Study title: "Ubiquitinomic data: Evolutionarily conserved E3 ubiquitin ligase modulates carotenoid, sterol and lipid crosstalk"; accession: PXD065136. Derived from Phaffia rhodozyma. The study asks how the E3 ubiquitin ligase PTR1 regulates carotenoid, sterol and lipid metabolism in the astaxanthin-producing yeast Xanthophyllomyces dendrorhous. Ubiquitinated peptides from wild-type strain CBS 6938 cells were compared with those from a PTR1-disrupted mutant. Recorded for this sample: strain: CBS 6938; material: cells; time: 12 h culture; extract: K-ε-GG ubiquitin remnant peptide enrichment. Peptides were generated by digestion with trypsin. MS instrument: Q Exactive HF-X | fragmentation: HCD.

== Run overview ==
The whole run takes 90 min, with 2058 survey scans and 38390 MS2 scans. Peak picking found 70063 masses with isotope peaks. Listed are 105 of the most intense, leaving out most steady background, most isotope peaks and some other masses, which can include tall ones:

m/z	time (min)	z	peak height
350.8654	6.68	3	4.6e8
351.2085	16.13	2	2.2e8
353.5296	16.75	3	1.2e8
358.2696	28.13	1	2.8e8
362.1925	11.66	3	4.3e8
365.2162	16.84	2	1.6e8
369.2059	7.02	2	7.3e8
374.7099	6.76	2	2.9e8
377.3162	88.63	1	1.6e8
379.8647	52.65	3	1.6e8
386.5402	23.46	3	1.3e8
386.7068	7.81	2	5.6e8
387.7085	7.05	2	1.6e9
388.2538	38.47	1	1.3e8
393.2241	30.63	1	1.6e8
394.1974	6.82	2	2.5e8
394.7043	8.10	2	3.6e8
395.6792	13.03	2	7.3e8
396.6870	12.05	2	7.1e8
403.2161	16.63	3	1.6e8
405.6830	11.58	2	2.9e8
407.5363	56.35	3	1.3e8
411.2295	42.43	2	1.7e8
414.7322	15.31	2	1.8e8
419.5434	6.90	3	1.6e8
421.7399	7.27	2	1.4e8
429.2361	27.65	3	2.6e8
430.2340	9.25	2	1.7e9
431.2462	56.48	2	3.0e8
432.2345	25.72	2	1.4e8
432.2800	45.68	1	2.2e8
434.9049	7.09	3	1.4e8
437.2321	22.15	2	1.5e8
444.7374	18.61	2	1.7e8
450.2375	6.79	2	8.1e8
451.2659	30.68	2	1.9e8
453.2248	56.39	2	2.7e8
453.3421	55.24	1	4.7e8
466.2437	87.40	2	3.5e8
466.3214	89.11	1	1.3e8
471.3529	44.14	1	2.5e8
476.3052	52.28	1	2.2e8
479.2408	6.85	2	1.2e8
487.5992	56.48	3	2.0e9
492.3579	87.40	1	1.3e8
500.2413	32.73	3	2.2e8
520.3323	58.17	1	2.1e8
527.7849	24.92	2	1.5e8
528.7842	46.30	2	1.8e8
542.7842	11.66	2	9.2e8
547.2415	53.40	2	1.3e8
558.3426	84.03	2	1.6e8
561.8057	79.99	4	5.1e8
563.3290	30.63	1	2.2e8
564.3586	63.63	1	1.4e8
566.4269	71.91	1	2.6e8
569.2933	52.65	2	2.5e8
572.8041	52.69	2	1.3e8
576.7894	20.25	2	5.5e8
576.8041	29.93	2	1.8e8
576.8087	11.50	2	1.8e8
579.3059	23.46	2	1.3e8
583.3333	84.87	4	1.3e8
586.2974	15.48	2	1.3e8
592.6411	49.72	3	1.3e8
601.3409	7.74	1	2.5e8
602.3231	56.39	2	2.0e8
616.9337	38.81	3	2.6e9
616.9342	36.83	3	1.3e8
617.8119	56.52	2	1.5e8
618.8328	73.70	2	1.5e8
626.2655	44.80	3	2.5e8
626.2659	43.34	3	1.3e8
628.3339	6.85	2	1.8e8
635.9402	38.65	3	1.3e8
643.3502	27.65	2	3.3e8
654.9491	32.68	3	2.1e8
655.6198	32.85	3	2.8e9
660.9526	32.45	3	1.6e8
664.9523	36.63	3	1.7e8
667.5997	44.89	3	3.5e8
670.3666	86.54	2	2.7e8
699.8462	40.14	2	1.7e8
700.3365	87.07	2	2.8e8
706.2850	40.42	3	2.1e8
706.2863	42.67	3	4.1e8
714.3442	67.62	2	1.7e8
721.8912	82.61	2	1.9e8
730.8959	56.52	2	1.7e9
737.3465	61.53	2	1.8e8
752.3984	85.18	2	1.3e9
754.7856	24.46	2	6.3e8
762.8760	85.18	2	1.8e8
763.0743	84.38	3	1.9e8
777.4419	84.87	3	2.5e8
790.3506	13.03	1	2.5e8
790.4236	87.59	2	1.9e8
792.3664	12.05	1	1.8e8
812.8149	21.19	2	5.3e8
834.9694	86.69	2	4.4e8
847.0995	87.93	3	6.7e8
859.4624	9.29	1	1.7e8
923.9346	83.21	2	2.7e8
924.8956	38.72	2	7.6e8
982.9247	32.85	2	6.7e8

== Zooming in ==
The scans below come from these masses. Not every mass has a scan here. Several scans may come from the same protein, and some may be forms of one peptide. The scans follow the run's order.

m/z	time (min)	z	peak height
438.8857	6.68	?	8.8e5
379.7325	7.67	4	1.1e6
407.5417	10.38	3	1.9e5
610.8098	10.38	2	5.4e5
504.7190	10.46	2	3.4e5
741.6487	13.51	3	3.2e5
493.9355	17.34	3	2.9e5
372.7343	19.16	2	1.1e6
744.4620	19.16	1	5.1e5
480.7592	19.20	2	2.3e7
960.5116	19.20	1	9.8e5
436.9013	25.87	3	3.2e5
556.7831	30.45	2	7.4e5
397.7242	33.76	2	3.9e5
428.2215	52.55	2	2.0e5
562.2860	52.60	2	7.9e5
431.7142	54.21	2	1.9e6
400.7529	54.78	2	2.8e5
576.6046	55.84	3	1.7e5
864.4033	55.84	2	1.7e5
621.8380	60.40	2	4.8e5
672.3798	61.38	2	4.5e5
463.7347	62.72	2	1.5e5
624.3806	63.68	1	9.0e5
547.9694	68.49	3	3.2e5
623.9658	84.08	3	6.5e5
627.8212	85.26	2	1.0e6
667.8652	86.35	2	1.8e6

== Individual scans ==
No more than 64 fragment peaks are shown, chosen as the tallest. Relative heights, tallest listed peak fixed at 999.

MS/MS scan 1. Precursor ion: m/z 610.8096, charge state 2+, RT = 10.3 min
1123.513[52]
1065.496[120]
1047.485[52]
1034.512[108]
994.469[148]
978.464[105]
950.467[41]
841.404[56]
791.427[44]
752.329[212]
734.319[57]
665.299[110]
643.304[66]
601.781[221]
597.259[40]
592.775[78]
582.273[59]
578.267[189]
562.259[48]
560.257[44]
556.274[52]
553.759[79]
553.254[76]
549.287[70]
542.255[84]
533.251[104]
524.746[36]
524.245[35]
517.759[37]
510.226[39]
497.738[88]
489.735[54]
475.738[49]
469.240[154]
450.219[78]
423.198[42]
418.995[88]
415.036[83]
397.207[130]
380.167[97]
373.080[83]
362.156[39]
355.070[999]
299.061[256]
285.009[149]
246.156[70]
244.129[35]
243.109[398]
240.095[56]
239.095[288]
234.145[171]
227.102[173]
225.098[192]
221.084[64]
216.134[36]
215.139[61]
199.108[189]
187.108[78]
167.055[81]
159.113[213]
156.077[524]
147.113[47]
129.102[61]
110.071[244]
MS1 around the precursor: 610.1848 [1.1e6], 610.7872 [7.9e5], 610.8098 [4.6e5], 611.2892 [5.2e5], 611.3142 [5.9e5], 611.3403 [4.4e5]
Peak assignments:
ion	m/z
y1-18	129.102
y1	147.113
a2	159.113
b2	187.108
y2-18	216.134
y2	234.145
y4	450.219
y8^2	517.759
y5	549.287
y6	791.427
b7-17	841.404
y8	1034.512
Leading candidate: SVDQK(+114.04)VSESK (highly likely)

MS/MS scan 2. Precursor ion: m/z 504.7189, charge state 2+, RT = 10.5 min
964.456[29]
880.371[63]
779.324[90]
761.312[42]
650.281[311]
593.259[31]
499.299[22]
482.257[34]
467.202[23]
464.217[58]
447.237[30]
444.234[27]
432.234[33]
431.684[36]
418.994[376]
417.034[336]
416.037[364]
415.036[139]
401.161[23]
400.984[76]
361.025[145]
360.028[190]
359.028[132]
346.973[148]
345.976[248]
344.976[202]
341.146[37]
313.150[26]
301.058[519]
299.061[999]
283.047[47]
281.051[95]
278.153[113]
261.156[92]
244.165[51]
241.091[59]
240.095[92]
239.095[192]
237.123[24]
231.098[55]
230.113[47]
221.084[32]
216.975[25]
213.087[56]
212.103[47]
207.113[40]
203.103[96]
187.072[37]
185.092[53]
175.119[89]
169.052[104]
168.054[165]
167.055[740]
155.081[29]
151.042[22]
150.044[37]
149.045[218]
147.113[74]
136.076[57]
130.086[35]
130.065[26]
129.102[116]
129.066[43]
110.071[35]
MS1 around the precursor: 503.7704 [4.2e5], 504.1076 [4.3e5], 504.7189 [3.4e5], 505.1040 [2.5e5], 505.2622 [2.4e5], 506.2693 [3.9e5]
Peak assignments:
ion	m/z
b2	129.066
y1-18	129.102
y1-17	130.086
y1	147.113
b3-18	212.103
b3	230.113
y2	278.153
b4-18	341.146
y8-18^2	431.684
y4	464.217
y9-18^2	467.202
y5	593.259
y6	650.281
y7-18	761.312
y7	779.324
y8	880.371
Leading candidate: GATEGEGEMK (highly likely)

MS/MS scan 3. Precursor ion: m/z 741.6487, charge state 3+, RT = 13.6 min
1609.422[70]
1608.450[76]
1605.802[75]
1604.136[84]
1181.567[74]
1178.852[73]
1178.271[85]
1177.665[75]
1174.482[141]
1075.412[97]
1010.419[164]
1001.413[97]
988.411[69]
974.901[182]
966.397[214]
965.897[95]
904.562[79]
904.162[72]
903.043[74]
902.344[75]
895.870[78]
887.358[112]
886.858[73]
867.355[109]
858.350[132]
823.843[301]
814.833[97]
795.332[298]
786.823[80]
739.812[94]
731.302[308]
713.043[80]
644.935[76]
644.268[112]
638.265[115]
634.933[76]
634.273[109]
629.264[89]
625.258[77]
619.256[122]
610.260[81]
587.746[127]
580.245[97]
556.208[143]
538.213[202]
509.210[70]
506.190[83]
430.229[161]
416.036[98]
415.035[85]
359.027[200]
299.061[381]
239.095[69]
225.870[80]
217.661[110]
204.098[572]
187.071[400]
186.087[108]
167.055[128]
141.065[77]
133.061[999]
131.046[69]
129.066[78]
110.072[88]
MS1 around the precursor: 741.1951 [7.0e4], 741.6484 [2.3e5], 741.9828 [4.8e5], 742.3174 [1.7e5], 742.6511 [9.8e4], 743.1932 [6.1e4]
Peak assignments:
ion	m/z
imm. H	110.072
internal GA	129.066
y1	133.061
b2	186.087
y2-17	187.071
y2	204.098
b5	509.210
b10^2	538.213
b6	580.245
b11^2	587.746
b12-18^2	629.264
y8	634.273
b12^2	638.265
b14^2	731.302
b15-17^2	786.823
b15^2	795.332
b16-18^2	814.833
b16^2	823.843
b17-18^2	858.350
b17^2	867.355
b18-18^2	886.858
b18-17^2	887.358
b18^2	895.870
b20-18^2	965.897
b20-17^2	966.397
b20^2	974.901
b21-18^2	1001.413
b21^2	1010.419
b10	1075.412
b11	1174.482
Leading candidate: GQDAHAQDHDVTGEQGSGTGAAN (almost certain)

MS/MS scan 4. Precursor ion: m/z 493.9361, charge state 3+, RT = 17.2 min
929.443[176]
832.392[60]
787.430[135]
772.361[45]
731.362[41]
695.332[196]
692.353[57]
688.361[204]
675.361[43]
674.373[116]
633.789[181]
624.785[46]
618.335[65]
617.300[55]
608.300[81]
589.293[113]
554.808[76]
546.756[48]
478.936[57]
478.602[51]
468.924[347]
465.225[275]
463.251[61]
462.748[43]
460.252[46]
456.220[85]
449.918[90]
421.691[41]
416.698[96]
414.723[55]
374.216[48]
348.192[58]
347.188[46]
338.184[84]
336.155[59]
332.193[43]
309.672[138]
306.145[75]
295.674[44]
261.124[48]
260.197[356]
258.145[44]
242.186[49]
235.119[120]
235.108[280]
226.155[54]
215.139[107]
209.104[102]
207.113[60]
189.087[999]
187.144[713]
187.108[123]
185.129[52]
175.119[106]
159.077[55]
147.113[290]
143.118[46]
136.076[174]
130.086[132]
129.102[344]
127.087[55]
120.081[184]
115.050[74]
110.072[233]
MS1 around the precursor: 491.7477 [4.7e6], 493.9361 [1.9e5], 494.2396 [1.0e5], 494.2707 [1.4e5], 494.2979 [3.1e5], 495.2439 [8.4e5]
Peak assignments:
ion	m/z
imm. H	110.072
y1-18	129.102
y1-17	130.086
y1	147.113
y2-17	258.145
y3	332.193
b5-18^2	338.184
b5^2	347.188
y4	460.252
y8^2	462.748
y10^2	554.808
y5	589.293
b5-18	675.361
y6	688.361
y7	787.430
Leading candidate: EK(+114.04)ALHVVEQGQK (almost certain)

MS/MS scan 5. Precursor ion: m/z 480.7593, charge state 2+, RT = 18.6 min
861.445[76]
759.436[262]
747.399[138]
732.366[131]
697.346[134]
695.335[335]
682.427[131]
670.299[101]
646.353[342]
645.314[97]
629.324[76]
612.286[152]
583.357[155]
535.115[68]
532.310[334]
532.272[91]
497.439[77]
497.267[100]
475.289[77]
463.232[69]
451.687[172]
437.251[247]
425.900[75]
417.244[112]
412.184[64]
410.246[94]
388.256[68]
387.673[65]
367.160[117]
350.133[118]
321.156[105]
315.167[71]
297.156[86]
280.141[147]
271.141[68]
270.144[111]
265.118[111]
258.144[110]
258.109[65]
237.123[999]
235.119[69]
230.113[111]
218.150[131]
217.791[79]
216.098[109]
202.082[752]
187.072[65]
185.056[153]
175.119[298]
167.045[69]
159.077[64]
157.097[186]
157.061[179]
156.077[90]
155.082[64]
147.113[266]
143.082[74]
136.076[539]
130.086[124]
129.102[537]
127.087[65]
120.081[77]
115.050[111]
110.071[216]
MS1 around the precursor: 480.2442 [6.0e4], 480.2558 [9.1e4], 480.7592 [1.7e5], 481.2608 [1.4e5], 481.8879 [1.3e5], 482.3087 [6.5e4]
Peak assignments:
ion	m/z
y1-18	129.102
y1-17	130.086
y1	147.113
b2-17	185.056
b2	202.082
y2	218.150
y6-17^2	258.144
b3-18	297.156
b3	315.167
y4	388.256
b4-17	412.184
y5	475.289
y6	532.310
y7-17	629.324
y7	646.353
y8	759.436
Leading candidate: SNLNGSGLAK (almost certain)

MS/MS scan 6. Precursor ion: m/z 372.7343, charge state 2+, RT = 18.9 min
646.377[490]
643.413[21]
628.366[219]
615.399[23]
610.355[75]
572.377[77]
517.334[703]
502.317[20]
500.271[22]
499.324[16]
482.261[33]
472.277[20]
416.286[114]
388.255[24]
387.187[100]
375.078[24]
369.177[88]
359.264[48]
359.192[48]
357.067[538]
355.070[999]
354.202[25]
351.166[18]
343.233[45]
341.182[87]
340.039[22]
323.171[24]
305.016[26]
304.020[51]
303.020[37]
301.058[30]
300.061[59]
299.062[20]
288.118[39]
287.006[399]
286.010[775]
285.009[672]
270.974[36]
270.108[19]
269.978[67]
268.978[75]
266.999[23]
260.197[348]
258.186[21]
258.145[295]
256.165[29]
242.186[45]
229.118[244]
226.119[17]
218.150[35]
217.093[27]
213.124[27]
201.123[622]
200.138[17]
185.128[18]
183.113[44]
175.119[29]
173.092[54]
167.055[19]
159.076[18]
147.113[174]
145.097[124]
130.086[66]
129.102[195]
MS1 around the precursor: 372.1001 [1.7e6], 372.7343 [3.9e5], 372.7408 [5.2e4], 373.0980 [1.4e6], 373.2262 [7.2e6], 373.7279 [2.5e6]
Peak assignments:
ion	m/z
y1-18	129.102
y1-17	130.086
a2	145.097
y1	147.113
b2	173.092
y2-18	200.138
y2-17	201.123
y2	218.150
b3-18	226.119
y4	388.255
y6	572.377
y7	643.413
Leading candidate: TAALAVAK (highly likely)
Probable co-eluting peptide: VETGVIK (2+, m/z 373.23): b2 229.118, y2 260.197, y3 359.264, b4 387.187, y4 416.286, y5 517.334, y6 646.377

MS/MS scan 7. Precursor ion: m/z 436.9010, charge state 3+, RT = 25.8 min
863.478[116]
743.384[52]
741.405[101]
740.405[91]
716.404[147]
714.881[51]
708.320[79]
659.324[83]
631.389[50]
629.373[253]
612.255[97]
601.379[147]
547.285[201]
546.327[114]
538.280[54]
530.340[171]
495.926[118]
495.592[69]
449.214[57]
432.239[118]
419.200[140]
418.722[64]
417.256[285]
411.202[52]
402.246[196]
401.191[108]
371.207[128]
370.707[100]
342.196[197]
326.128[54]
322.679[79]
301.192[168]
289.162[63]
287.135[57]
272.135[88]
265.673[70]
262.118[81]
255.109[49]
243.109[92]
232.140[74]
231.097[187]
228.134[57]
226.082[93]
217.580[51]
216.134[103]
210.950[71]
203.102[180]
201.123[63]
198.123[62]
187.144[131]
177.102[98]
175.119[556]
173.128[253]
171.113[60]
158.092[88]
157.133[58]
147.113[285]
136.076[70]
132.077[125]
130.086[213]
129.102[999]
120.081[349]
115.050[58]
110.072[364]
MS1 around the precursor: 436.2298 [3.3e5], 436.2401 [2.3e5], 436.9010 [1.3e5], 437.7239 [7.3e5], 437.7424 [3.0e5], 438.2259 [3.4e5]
Peak assignments:
ion	m/z
imm. F	120.081
y1-18	129.102
y1-17	130.086
y1	147.113
b2-18	198.123
b2	216.134
y4^2	265.673
y5^2	301.192
y3	417.256
y7^2	432.239
y4	530.340
y9-18^2	538.280
y9^2	547.285
y5	601.379
b6	708.320
y6	716.404
y7	863.478
Leading candidate: SKTEFDALNRK (almost certain)

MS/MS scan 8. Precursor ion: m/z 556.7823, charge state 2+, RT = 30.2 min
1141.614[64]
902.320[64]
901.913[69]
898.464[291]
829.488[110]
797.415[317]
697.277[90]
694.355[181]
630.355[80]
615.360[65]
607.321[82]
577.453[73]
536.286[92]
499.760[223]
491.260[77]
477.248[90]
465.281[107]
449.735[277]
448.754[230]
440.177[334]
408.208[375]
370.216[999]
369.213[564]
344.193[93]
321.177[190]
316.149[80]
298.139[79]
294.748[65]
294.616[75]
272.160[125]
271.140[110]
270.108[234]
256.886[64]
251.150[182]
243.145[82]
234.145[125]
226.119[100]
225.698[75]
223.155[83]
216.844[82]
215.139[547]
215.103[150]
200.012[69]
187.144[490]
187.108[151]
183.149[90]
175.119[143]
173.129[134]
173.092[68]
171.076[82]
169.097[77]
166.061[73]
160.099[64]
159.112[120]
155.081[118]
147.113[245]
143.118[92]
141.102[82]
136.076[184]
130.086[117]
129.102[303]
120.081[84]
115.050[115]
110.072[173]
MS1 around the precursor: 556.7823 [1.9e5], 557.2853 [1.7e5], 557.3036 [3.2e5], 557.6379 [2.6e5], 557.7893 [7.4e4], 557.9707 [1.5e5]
Peak assignments: -
Leading candidate: unknown

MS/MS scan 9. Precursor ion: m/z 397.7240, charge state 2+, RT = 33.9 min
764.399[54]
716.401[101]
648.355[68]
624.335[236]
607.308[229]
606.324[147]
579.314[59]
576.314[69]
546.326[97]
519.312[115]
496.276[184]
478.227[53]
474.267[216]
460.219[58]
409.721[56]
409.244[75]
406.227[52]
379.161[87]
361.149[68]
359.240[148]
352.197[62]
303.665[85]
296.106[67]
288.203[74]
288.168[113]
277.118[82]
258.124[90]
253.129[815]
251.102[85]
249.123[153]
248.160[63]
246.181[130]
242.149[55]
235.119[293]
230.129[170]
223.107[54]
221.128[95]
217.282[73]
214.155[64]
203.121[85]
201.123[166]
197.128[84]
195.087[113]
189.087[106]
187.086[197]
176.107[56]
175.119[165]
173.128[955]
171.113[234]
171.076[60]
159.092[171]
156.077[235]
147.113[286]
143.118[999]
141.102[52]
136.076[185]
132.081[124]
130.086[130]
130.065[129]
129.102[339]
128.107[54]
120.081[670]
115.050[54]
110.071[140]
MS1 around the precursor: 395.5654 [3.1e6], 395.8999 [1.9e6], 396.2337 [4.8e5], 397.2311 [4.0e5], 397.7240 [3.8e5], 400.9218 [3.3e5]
Peak assignments:
ion	m/z
y1-18	129.102
y1-17	130.086
imm. Y	136.076
a2	143.118
y1	147.113
b2	171.113
y2	246.181
y5-18^2	303.665
internal QSY-18	361.149
internal QSY	379.161
y3	409.244
internal QSYV	478.227
y4	496.276
y5-18	606.324
y5-17	607.308
y5	624.335
Leading candidate: GLQSYVK (almost certain)

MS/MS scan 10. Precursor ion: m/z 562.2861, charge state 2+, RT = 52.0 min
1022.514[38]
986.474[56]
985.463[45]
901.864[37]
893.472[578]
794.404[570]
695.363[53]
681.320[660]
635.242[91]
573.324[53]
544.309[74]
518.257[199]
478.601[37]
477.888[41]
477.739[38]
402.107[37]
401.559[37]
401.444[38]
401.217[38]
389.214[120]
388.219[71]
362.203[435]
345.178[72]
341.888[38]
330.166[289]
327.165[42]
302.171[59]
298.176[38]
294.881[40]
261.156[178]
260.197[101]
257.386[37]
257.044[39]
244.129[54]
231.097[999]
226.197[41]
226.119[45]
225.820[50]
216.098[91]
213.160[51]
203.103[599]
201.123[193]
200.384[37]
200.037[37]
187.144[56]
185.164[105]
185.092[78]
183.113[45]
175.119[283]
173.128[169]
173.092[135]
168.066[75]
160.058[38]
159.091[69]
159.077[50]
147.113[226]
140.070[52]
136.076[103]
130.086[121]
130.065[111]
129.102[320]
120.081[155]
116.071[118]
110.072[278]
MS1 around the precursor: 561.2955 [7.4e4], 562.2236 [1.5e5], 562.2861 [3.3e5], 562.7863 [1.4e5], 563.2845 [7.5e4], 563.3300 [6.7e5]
Peak assignments:
ion	m/z
imm. Y	136.076
y1	175.119
internal VL-28	185.164
a2	203.103
internal VL	213.160
b2	231.097
a3	302.171
b3	330.166
y3	389.214
y4	518.257
y5	681.320
y6	794.404
y7	893.472
y8	1022.514
Leading candidate: TEVLYEVDR (almost certain)

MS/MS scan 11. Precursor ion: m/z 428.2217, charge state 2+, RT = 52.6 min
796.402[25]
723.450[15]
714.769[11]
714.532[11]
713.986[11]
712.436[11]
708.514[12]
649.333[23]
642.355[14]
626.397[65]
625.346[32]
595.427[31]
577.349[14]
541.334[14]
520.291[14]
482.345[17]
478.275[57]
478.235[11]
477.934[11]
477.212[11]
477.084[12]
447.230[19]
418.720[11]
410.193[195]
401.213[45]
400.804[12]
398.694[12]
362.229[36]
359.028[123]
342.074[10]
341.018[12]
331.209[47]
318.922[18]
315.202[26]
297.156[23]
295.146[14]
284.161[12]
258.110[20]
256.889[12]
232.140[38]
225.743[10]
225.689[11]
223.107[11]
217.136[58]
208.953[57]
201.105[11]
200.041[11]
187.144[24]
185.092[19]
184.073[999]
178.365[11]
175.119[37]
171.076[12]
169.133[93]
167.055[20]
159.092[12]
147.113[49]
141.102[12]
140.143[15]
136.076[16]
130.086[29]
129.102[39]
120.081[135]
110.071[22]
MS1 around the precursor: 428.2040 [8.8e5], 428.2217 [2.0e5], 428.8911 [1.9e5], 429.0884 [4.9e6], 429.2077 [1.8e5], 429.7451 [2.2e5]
Peak assignments:
ion	m/z
imm. F	120.081
y1	175.119
y2	232.140
y3	331.209
y4	478.275
y5	625.346
Leading candidate: ETFFVGR (highly likely)

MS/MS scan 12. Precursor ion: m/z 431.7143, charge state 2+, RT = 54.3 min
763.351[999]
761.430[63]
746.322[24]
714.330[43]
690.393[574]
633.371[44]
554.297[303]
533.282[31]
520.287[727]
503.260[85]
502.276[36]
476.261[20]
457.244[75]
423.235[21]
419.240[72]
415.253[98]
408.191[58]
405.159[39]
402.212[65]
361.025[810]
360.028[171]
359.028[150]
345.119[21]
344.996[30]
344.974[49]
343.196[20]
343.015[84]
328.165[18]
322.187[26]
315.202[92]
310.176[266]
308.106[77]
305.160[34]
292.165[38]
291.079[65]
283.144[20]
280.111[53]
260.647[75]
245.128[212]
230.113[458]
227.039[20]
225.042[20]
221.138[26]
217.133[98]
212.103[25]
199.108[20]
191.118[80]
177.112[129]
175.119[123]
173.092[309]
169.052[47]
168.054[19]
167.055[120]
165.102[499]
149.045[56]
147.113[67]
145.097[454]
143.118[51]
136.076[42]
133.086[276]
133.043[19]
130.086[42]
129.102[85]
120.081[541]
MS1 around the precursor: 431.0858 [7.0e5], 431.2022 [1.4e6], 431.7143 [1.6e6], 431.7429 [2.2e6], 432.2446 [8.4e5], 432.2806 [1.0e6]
Peak assignments: -
Leading candidate: none found
A peptide near this m/z would explain some peaks: TAGLPTFR (2+, m/z 431.74): b2 173.092, y1 175.119, b3 230.113, y2 322.187, b4 343.196, y3 423.235, y4 520.287, y5 633.371, y6 690.393, y7 761.430

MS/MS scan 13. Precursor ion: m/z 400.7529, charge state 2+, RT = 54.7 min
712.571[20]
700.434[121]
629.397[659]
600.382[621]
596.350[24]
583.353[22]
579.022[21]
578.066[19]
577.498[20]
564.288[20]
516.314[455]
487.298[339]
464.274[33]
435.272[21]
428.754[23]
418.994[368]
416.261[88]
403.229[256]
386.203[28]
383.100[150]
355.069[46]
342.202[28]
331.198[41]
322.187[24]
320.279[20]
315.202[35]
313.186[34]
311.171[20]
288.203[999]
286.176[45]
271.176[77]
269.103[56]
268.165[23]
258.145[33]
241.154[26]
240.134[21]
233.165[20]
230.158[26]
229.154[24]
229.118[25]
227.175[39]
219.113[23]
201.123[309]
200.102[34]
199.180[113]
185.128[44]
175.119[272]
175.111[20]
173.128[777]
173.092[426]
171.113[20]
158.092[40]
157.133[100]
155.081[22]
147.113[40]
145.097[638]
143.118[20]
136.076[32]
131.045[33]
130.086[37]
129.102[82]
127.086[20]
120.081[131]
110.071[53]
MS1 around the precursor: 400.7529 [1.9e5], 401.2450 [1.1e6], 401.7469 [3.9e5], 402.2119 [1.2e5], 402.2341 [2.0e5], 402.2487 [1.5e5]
Peak assignments:
ion	m/z
internal LA-28	157.133
y1-17	158.092
a2	173.128
y1	175.119
internal LA	185.128
internal LL-28	199.180
internal AQ	200.102
b2	201.123
internal LL	227.175
y2-17	271.176
y2	288.203
internal LAQ	313.186
y3	416.261
y4	487.298
y5-17	583.353
y5	600.382
Leading candidate: SLLAQIR (highly likely)
Probable co-eluting peptide: TAIIDLR (2+, m/z 401.25): b2 173.092, b3 286.176, y3 403.229, y4 516.314, y5 629.397, y6 700.434

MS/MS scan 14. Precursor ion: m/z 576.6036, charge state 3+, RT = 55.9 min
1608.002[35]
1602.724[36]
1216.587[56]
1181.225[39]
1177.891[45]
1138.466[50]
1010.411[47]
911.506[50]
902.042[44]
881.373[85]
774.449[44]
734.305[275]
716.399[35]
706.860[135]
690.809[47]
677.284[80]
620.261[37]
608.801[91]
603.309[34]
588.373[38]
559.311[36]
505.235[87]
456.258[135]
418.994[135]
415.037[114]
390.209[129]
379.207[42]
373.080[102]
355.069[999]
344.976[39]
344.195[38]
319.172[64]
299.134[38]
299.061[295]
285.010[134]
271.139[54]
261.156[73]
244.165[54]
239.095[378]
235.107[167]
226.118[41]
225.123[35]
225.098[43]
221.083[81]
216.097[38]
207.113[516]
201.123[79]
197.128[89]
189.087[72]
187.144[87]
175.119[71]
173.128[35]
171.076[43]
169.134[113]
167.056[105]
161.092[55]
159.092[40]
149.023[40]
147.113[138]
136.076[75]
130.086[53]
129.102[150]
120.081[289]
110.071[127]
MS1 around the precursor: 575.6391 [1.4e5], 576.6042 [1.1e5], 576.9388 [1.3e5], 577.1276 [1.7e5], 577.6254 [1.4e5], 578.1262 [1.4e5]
Peak assignments:
ion	m/z
imm. F	120.081
y1	175.119
a2	207.113
internal ASG	216.097
b2	235.107
y3	319.172
y4	390.209
y5	505.235
y6	620.261
y7	677.284
y12^2	690.809
y8	734.305
y9	881.373
y10	1010.411
y11	1138.466
Leading candidate: SFLK(+114.04)QEFGGDDASGR (almost certain)

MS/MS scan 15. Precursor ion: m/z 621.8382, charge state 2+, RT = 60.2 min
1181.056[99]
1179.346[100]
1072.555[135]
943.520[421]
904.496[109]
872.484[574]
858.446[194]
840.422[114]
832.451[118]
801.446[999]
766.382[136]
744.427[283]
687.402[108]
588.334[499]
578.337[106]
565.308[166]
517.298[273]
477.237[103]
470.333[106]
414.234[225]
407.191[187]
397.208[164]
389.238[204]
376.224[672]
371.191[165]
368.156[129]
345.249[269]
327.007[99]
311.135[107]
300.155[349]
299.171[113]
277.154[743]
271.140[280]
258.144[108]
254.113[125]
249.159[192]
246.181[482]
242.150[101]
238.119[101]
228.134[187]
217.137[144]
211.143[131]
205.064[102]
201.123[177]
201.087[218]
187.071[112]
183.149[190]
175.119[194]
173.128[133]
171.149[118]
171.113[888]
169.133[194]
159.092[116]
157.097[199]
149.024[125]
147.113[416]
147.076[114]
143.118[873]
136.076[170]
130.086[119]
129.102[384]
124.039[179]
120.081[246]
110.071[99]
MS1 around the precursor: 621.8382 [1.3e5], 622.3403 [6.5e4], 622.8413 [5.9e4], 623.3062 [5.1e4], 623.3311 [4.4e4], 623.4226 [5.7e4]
Peak assignments:
ion	m/z
y1-18	129.102
y1-17	130.086
a2	143.118
y1	147.113
internal GV	157.097
b2	171.113
internal EA	201.087
internal GVA	228.134
internal GAL	242.150
y2-18	258.144
internal VAGA	299.171
b3	300.155
b4	371.191
y3	389.238
y5	517.298
y6	588.334
y7	687.402
y8	744.427
y9	801.446
y10	872.484
y11	943.520
y12	1072.555
Leading candidate: GLEAAGGVAGALEK (almost certain)

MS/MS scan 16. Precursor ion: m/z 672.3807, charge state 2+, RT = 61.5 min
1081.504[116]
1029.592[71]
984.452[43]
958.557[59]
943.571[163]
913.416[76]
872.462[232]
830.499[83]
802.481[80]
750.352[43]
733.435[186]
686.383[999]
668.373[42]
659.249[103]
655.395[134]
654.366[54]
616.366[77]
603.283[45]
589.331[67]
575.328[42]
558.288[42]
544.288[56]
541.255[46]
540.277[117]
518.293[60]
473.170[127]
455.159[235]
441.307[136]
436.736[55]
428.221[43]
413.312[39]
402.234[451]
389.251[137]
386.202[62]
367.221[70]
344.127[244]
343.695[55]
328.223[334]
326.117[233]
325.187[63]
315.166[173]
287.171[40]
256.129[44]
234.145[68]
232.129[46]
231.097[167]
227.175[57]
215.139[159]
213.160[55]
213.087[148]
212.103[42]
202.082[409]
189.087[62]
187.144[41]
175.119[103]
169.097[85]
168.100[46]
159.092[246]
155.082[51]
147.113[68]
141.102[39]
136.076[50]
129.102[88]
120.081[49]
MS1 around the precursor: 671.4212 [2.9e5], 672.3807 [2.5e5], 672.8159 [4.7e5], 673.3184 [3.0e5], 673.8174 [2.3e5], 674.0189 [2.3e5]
Peak assignments:
ion	m/z
y1-18	129.102
y1	147.113
b2	202.082
y2	234.145
internal PAS	256.129
a3	287.171
b3	315.166
internal ITI	328.223
b4	386.202
y4	402.234
y6	616.366
y8	830.499
y9	958.557
y10	1029.592
Leading candidate: SNIAQTITIPASK (almost certain)

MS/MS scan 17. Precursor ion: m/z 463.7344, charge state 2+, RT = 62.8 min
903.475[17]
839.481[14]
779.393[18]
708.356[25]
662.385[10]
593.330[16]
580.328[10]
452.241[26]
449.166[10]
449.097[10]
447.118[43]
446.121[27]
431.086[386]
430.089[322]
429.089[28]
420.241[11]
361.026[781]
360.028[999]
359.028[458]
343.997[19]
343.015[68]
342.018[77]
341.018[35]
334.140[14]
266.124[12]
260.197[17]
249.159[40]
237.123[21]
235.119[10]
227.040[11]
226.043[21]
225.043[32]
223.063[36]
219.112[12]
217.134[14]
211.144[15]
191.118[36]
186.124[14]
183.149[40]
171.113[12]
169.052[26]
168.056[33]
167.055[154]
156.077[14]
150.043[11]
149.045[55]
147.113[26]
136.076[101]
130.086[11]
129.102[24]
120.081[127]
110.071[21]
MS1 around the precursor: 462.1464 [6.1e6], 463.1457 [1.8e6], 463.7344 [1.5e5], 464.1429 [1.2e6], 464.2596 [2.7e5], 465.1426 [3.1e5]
Peak assignments:
ion	m/z
imm. F	120.081
y1-18	129.102
y1-17	130.086
y1	147.113
a2	191.118
b2	219.112
y2	260.197
b3	334.140
y5	593.330
y6	708.356
y7	779.393
Leading candidate: FADFGEIK (highly likely)

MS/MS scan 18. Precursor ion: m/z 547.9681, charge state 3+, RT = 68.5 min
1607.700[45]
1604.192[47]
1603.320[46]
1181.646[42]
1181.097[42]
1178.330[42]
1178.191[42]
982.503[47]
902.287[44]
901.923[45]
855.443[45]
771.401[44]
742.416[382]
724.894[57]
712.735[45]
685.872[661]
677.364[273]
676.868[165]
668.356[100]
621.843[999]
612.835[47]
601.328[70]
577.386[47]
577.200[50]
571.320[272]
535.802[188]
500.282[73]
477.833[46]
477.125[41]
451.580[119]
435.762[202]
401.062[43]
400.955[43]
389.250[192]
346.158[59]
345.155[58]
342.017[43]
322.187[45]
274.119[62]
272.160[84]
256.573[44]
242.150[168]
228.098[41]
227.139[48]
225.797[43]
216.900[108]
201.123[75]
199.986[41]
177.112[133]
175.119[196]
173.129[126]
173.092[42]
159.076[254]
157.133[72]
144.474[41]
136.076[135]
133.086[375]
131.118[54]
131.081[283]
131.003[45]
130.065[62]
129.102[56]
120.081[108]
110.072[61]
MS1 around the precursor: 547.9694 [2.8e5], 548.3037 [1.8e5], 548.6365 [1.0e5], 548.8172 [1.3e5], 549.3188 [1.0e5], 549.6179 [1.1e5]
Peak assignments:
ion	m/z
a2	131.081
b2	159.076
internal TA	173.092
y1	175.119
internal LQ	242.150
b3	272.160
y3	389.250
y7^2	435.762
y8^2	500.282
y9^2	535.802
y10^2	571.320
y5	601.328
y11-18^2	612.835
y11^2	621.843
y12-18^2	676.868
y12-17^2	677.364
y12^2	685.872
y13^2	742.416
Leading candidate: SALQTAAELRPDLTR (almost certain)

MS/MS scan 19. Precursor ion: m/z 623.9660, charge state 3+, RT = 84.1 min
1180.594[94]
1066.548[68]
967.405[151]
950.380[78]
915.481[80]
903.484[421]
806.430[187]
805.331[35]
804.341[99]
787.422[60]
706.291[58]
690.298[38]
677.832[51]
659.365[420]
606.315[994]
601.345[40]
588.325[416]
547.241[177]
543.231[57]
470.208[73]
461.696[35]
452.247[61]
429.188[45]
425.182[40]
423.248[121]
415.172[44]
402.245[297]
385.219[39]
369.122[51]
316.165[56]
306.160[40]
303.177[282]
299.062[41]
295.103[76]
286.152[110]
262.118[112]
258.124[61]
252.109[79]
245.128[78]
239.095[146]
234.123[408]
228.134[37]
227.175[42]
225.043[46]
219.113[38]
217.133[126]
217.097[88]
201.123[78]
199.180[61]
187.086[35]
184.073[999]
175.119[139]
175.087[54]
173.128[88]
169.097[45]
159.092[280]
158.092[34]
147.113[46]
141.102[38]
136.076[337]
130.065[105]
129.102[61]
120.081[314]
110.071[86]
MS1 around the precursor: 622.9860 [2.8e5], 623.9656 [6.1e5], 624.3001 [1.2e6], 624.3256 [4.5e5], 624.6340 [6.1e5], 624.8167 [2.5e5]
Peak assignments:
ion	m/z
imm. H	110.071
imm. F	120.081
imm. Y	136.076
y1-17	158.092
imm. W	159.092
y1	175.119
internal PF-28	217.133
internal FA	219.113
internal VGA	228.134
a2	234.123
internal PF	245.128
internal HN	252.109
internal AW	258.124
b2	262.118
y3-17	286.152
y3	303.177
internal PFA	316.165
y4-17	385.219
y4	402.245
internal HNY	415.172
b3	425.182
internal YQH	429.188
y8^2	452.247
internal YQHN	543.231
y5	588.325
y6	659.365
b5	690.298
b6	804.341
y7	806.430
y8	903.484
b7-17	950.380
b7	967.405
y9	1066.548
y10	1180.594
Leading candidate: NFYQHNYPFAWVGAR (almost certain)

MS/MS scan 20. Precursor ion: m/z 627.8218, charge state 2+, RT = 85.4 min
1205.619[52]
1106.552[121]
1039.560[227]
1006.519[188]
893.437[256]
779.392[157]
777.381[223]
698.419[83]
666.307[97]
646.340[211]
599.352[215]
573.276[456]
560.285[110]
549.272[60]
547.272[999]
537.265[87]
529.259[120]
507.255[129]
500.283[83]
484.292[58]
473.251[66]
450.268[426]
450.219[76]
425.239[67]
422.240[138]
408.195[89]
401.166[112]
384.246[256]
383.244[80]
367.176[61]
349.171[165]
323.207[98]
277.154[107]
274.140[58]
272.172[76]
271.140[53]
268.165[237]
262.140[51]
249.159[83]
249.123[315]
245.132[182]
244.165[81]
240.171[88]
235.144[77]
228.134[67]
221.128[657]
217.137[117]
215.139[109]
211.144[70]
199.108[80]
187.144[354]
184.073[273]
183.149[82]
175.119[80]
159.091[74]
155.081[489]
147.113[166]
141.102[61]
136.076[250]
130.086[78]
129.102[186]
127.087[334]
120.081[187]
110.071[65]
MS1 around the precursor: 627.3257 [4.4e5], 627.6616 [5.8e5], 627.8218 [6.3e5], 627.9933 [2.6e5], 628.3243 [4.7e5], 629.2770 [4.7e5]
Peak assignments:
ion	m/z
imm. F	120.081
y1-18	129.102
y1-17	130.086
y1	147.113
a2	221.128
b2	249.123
y4	422.240
y5	537.265
y6	666.307
y7	779.392
y8	893.437
y9	1006.519
Leading candidate: TFINLEDFGAK (almost certain)

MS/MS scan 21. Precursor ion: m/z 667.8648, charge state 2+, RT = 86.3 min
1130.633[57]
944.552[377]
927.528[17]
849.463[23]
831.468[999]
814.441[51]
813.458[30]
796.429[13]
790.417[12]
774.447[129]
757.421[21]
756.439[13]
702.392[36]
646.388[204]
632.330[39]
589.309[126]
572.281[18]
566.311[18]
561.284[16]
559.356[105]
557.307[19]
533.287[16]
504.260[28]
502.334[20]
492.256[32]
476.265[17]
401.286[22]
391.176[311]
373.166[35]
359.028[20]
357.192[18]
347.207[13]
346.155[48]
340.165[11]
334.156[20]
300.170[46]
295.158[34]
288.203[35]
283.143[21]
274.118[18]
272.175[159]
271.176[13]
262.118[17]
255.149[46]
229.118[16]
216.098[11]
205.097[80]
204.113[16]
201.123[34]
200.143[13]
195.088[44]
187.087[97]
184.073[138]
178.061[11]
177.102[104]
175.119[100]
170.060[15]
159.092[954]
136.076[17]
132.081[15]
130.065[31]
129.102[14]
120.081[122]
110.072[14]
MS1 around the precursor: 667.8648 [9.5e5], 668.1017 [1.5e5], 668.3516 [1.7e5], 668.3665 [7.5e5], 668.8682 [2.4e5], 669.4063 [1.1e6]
Peak assignments:
ion	m/z
imm. F	120.081
imm. W	159.092
y1	175.119
a2	177.102
b2-18	187.087
b2	205.097
internal QS	216.098
y2-17	271.176
internal WL-28	272.175
y2	288.203
internal WL	300.170
internal FW	334.156
internal WLG	357.192
b3-18	373.166
b3	391.176
y3	401.286
a4	476.265
y4	502.334
b4	504.260
a5	533.287
y10-17^2	557.307
y5	559.356
b5	561.284
y6	646.388
y7-18	756.439
y7-17	757.421
y7	774.447
y8-18	813.458
y8-17	814.441
y8	831.468
y9-17	927.528
y9	944.552
y10	1130.633
Leading candidate: GFWLGQSGTLLR (almost certain)
Probable co-eluting peptide: GHPSLIQGFNTFLPPGYR (3+, m/z 667.68): b2 195.088, b5 492.256, y5 589.309, y6 702.392, b8 790.417, y7 849.463

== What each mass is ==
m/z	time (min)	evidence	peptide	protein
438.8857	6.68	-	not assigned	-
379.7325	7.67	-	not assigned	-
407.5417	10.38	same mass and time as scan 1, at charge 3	SVDQK(+114.04)VSESK	Rna-binding domain-containing protein (A0A0F7SWC7)
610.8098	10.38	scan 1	SVDQK(+114.04)VSESK	Rna-binding domain-containing protein (A0A0F7SWC7)
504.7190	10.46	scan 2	GATEGEGEMK	Uncharacterized protein (A0A0F7SNG2)
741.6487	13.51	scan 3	GQDAHAQDHDVTGEQGSGTGAAN	Uncharacterized protein (A0A0F7SNG2)
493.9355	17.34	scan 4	EK(+114.04)ALHVVEQGQK	AP complex subunit beta (A0A0F7SJK5)
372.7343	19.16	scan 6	TAALAVAK	AP complex subunit beta (A0A0F7SJK5)
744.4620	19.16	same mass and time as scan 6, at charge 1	TAALAVAK	AP complex subunit beta (A0A0F7SJK5)
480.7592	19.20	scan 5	SNLNGSGLAK	Outer membrane protein, MIM1/TOM13, mitochondrial (A0A0F7STT7)
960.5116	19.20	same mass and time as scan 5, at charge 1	SNLNGSGLAK	Outer membrane protein, MIM1/TOM13, mitochondrial (A0A0F7STT7)
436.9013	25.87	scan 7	SKTEFDALNRK	Outer membrane protein, MIM1/TOM13, mitochondrial (A0A0F7STT7)
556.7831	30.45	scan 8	not assigned	-
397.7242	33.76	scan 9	GLQSYVK	Outer membrane protein, MIM1/TOM13, mitochondrial (A0A0F7STT7)
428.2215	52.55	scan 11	ETFFVGR	Outer membrane protein, MIM1/TOM13, mitochondrial (A0A0F7STT7)
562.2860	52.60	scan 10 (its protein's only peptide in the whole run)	TEVLYEVDR	Prolyl 4-hydroxylase, alpha subunit (A0A0F7STM6) (rests on one peptide)
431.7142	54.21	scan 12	not assigned	-
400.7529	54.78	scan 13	SLLAQIR	Histidine-specific methyltransferase, SAM-dependent (A0A0F7SKU7)
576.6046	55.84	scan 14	SFLK(+114.04)QEFGGDDASGR	Histidine-specific methyltransferase, SAM-dependent (A0A0F7SKU7)
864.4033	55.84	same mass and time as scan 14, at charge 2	SFLK(+114.04)QEFGGDDASGR	Histidine-specific methyltransferase, SAM-dependent (A0A0F7SKU7)
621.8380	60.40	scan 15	GLEAAGGVAGALEK	Uncharacterized protein (A0A0F7SNG2)
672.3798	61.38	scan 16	SNIAQTITIPASK	Histidine-specific methyltransferase, SAM-dependent (A0A0F7SKU7)
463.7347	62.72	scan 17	FADFGEIK	Rna-binding domain-containing protein (A0A0F7SWC7)
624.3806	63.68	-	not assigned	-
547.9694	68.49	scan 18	SALQTAAELRPDLTR	Mitochondrial carnitine-acylcarnitine carrier protein (A0A0F7SNE4)
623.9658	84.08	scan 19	NFYQHNYPFAWVGAR	Histidine-specific methyltransferase, SAM-dependent (A0A0F7SKU7)
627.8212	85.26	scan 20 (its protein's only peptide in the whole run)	TFINLEDFGAK	Predicted translation elongation factor (A0A0F7SS63) (rests on one peptide)
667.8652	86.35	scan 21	GFWLGQSGTLLR	Mitochondrial carnitine-acylcarnitine carrier protein (A0A0F7SNE4)

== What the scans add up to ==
- Scans 1 and 17: 2 peptides of Rna-binding domain-containing protein (A0A0F7SWC7, Phaffia rhodozyma). These scans cover residues 13-22 and 50-57 of its 133 residues.
- Scans 2, 3 and 15: 3 peptides of Uncharacterized protein (A0A0F7SNG2, Phaffia rhodozyma). These scans cover residues 17-30 and 36-68 of its 68 residues.
- Scans 4 and 6: 2 peptides of AP complex subunit beta (A0A0F7SJK5, Phaffia rhodozyma). These scans cover residues 134-141 and 622-633 of its 762 residues.
- Scans 5, 7, 9 and 11: 4 peptides of Outer membrane protein, MIM1/TOM13, mitochondrial (A0A0F7STT7, Phaffia rhodozyma). These scans cover residues 174-184, 238-247 and 429-442 of its 466 residues.
- Scans 13, 14, 16 and 19: 4 peptides of Histidine-specific methyltransferase, SAM-dependent (A0A0F7SKU7, Phaffia rhodozyma). These scans cover residues 29-35, 392-404, 749-763 and 928-942 of its 947 residues.
- Scans 18 and 21: 2 peptides of Mitochondrial carnitine-acylcarnitine carrier protein (A0A0F7SNE4, Phaffia rhodozyma). These scans cover residues 193-204 and 271-285 of its 335 residues.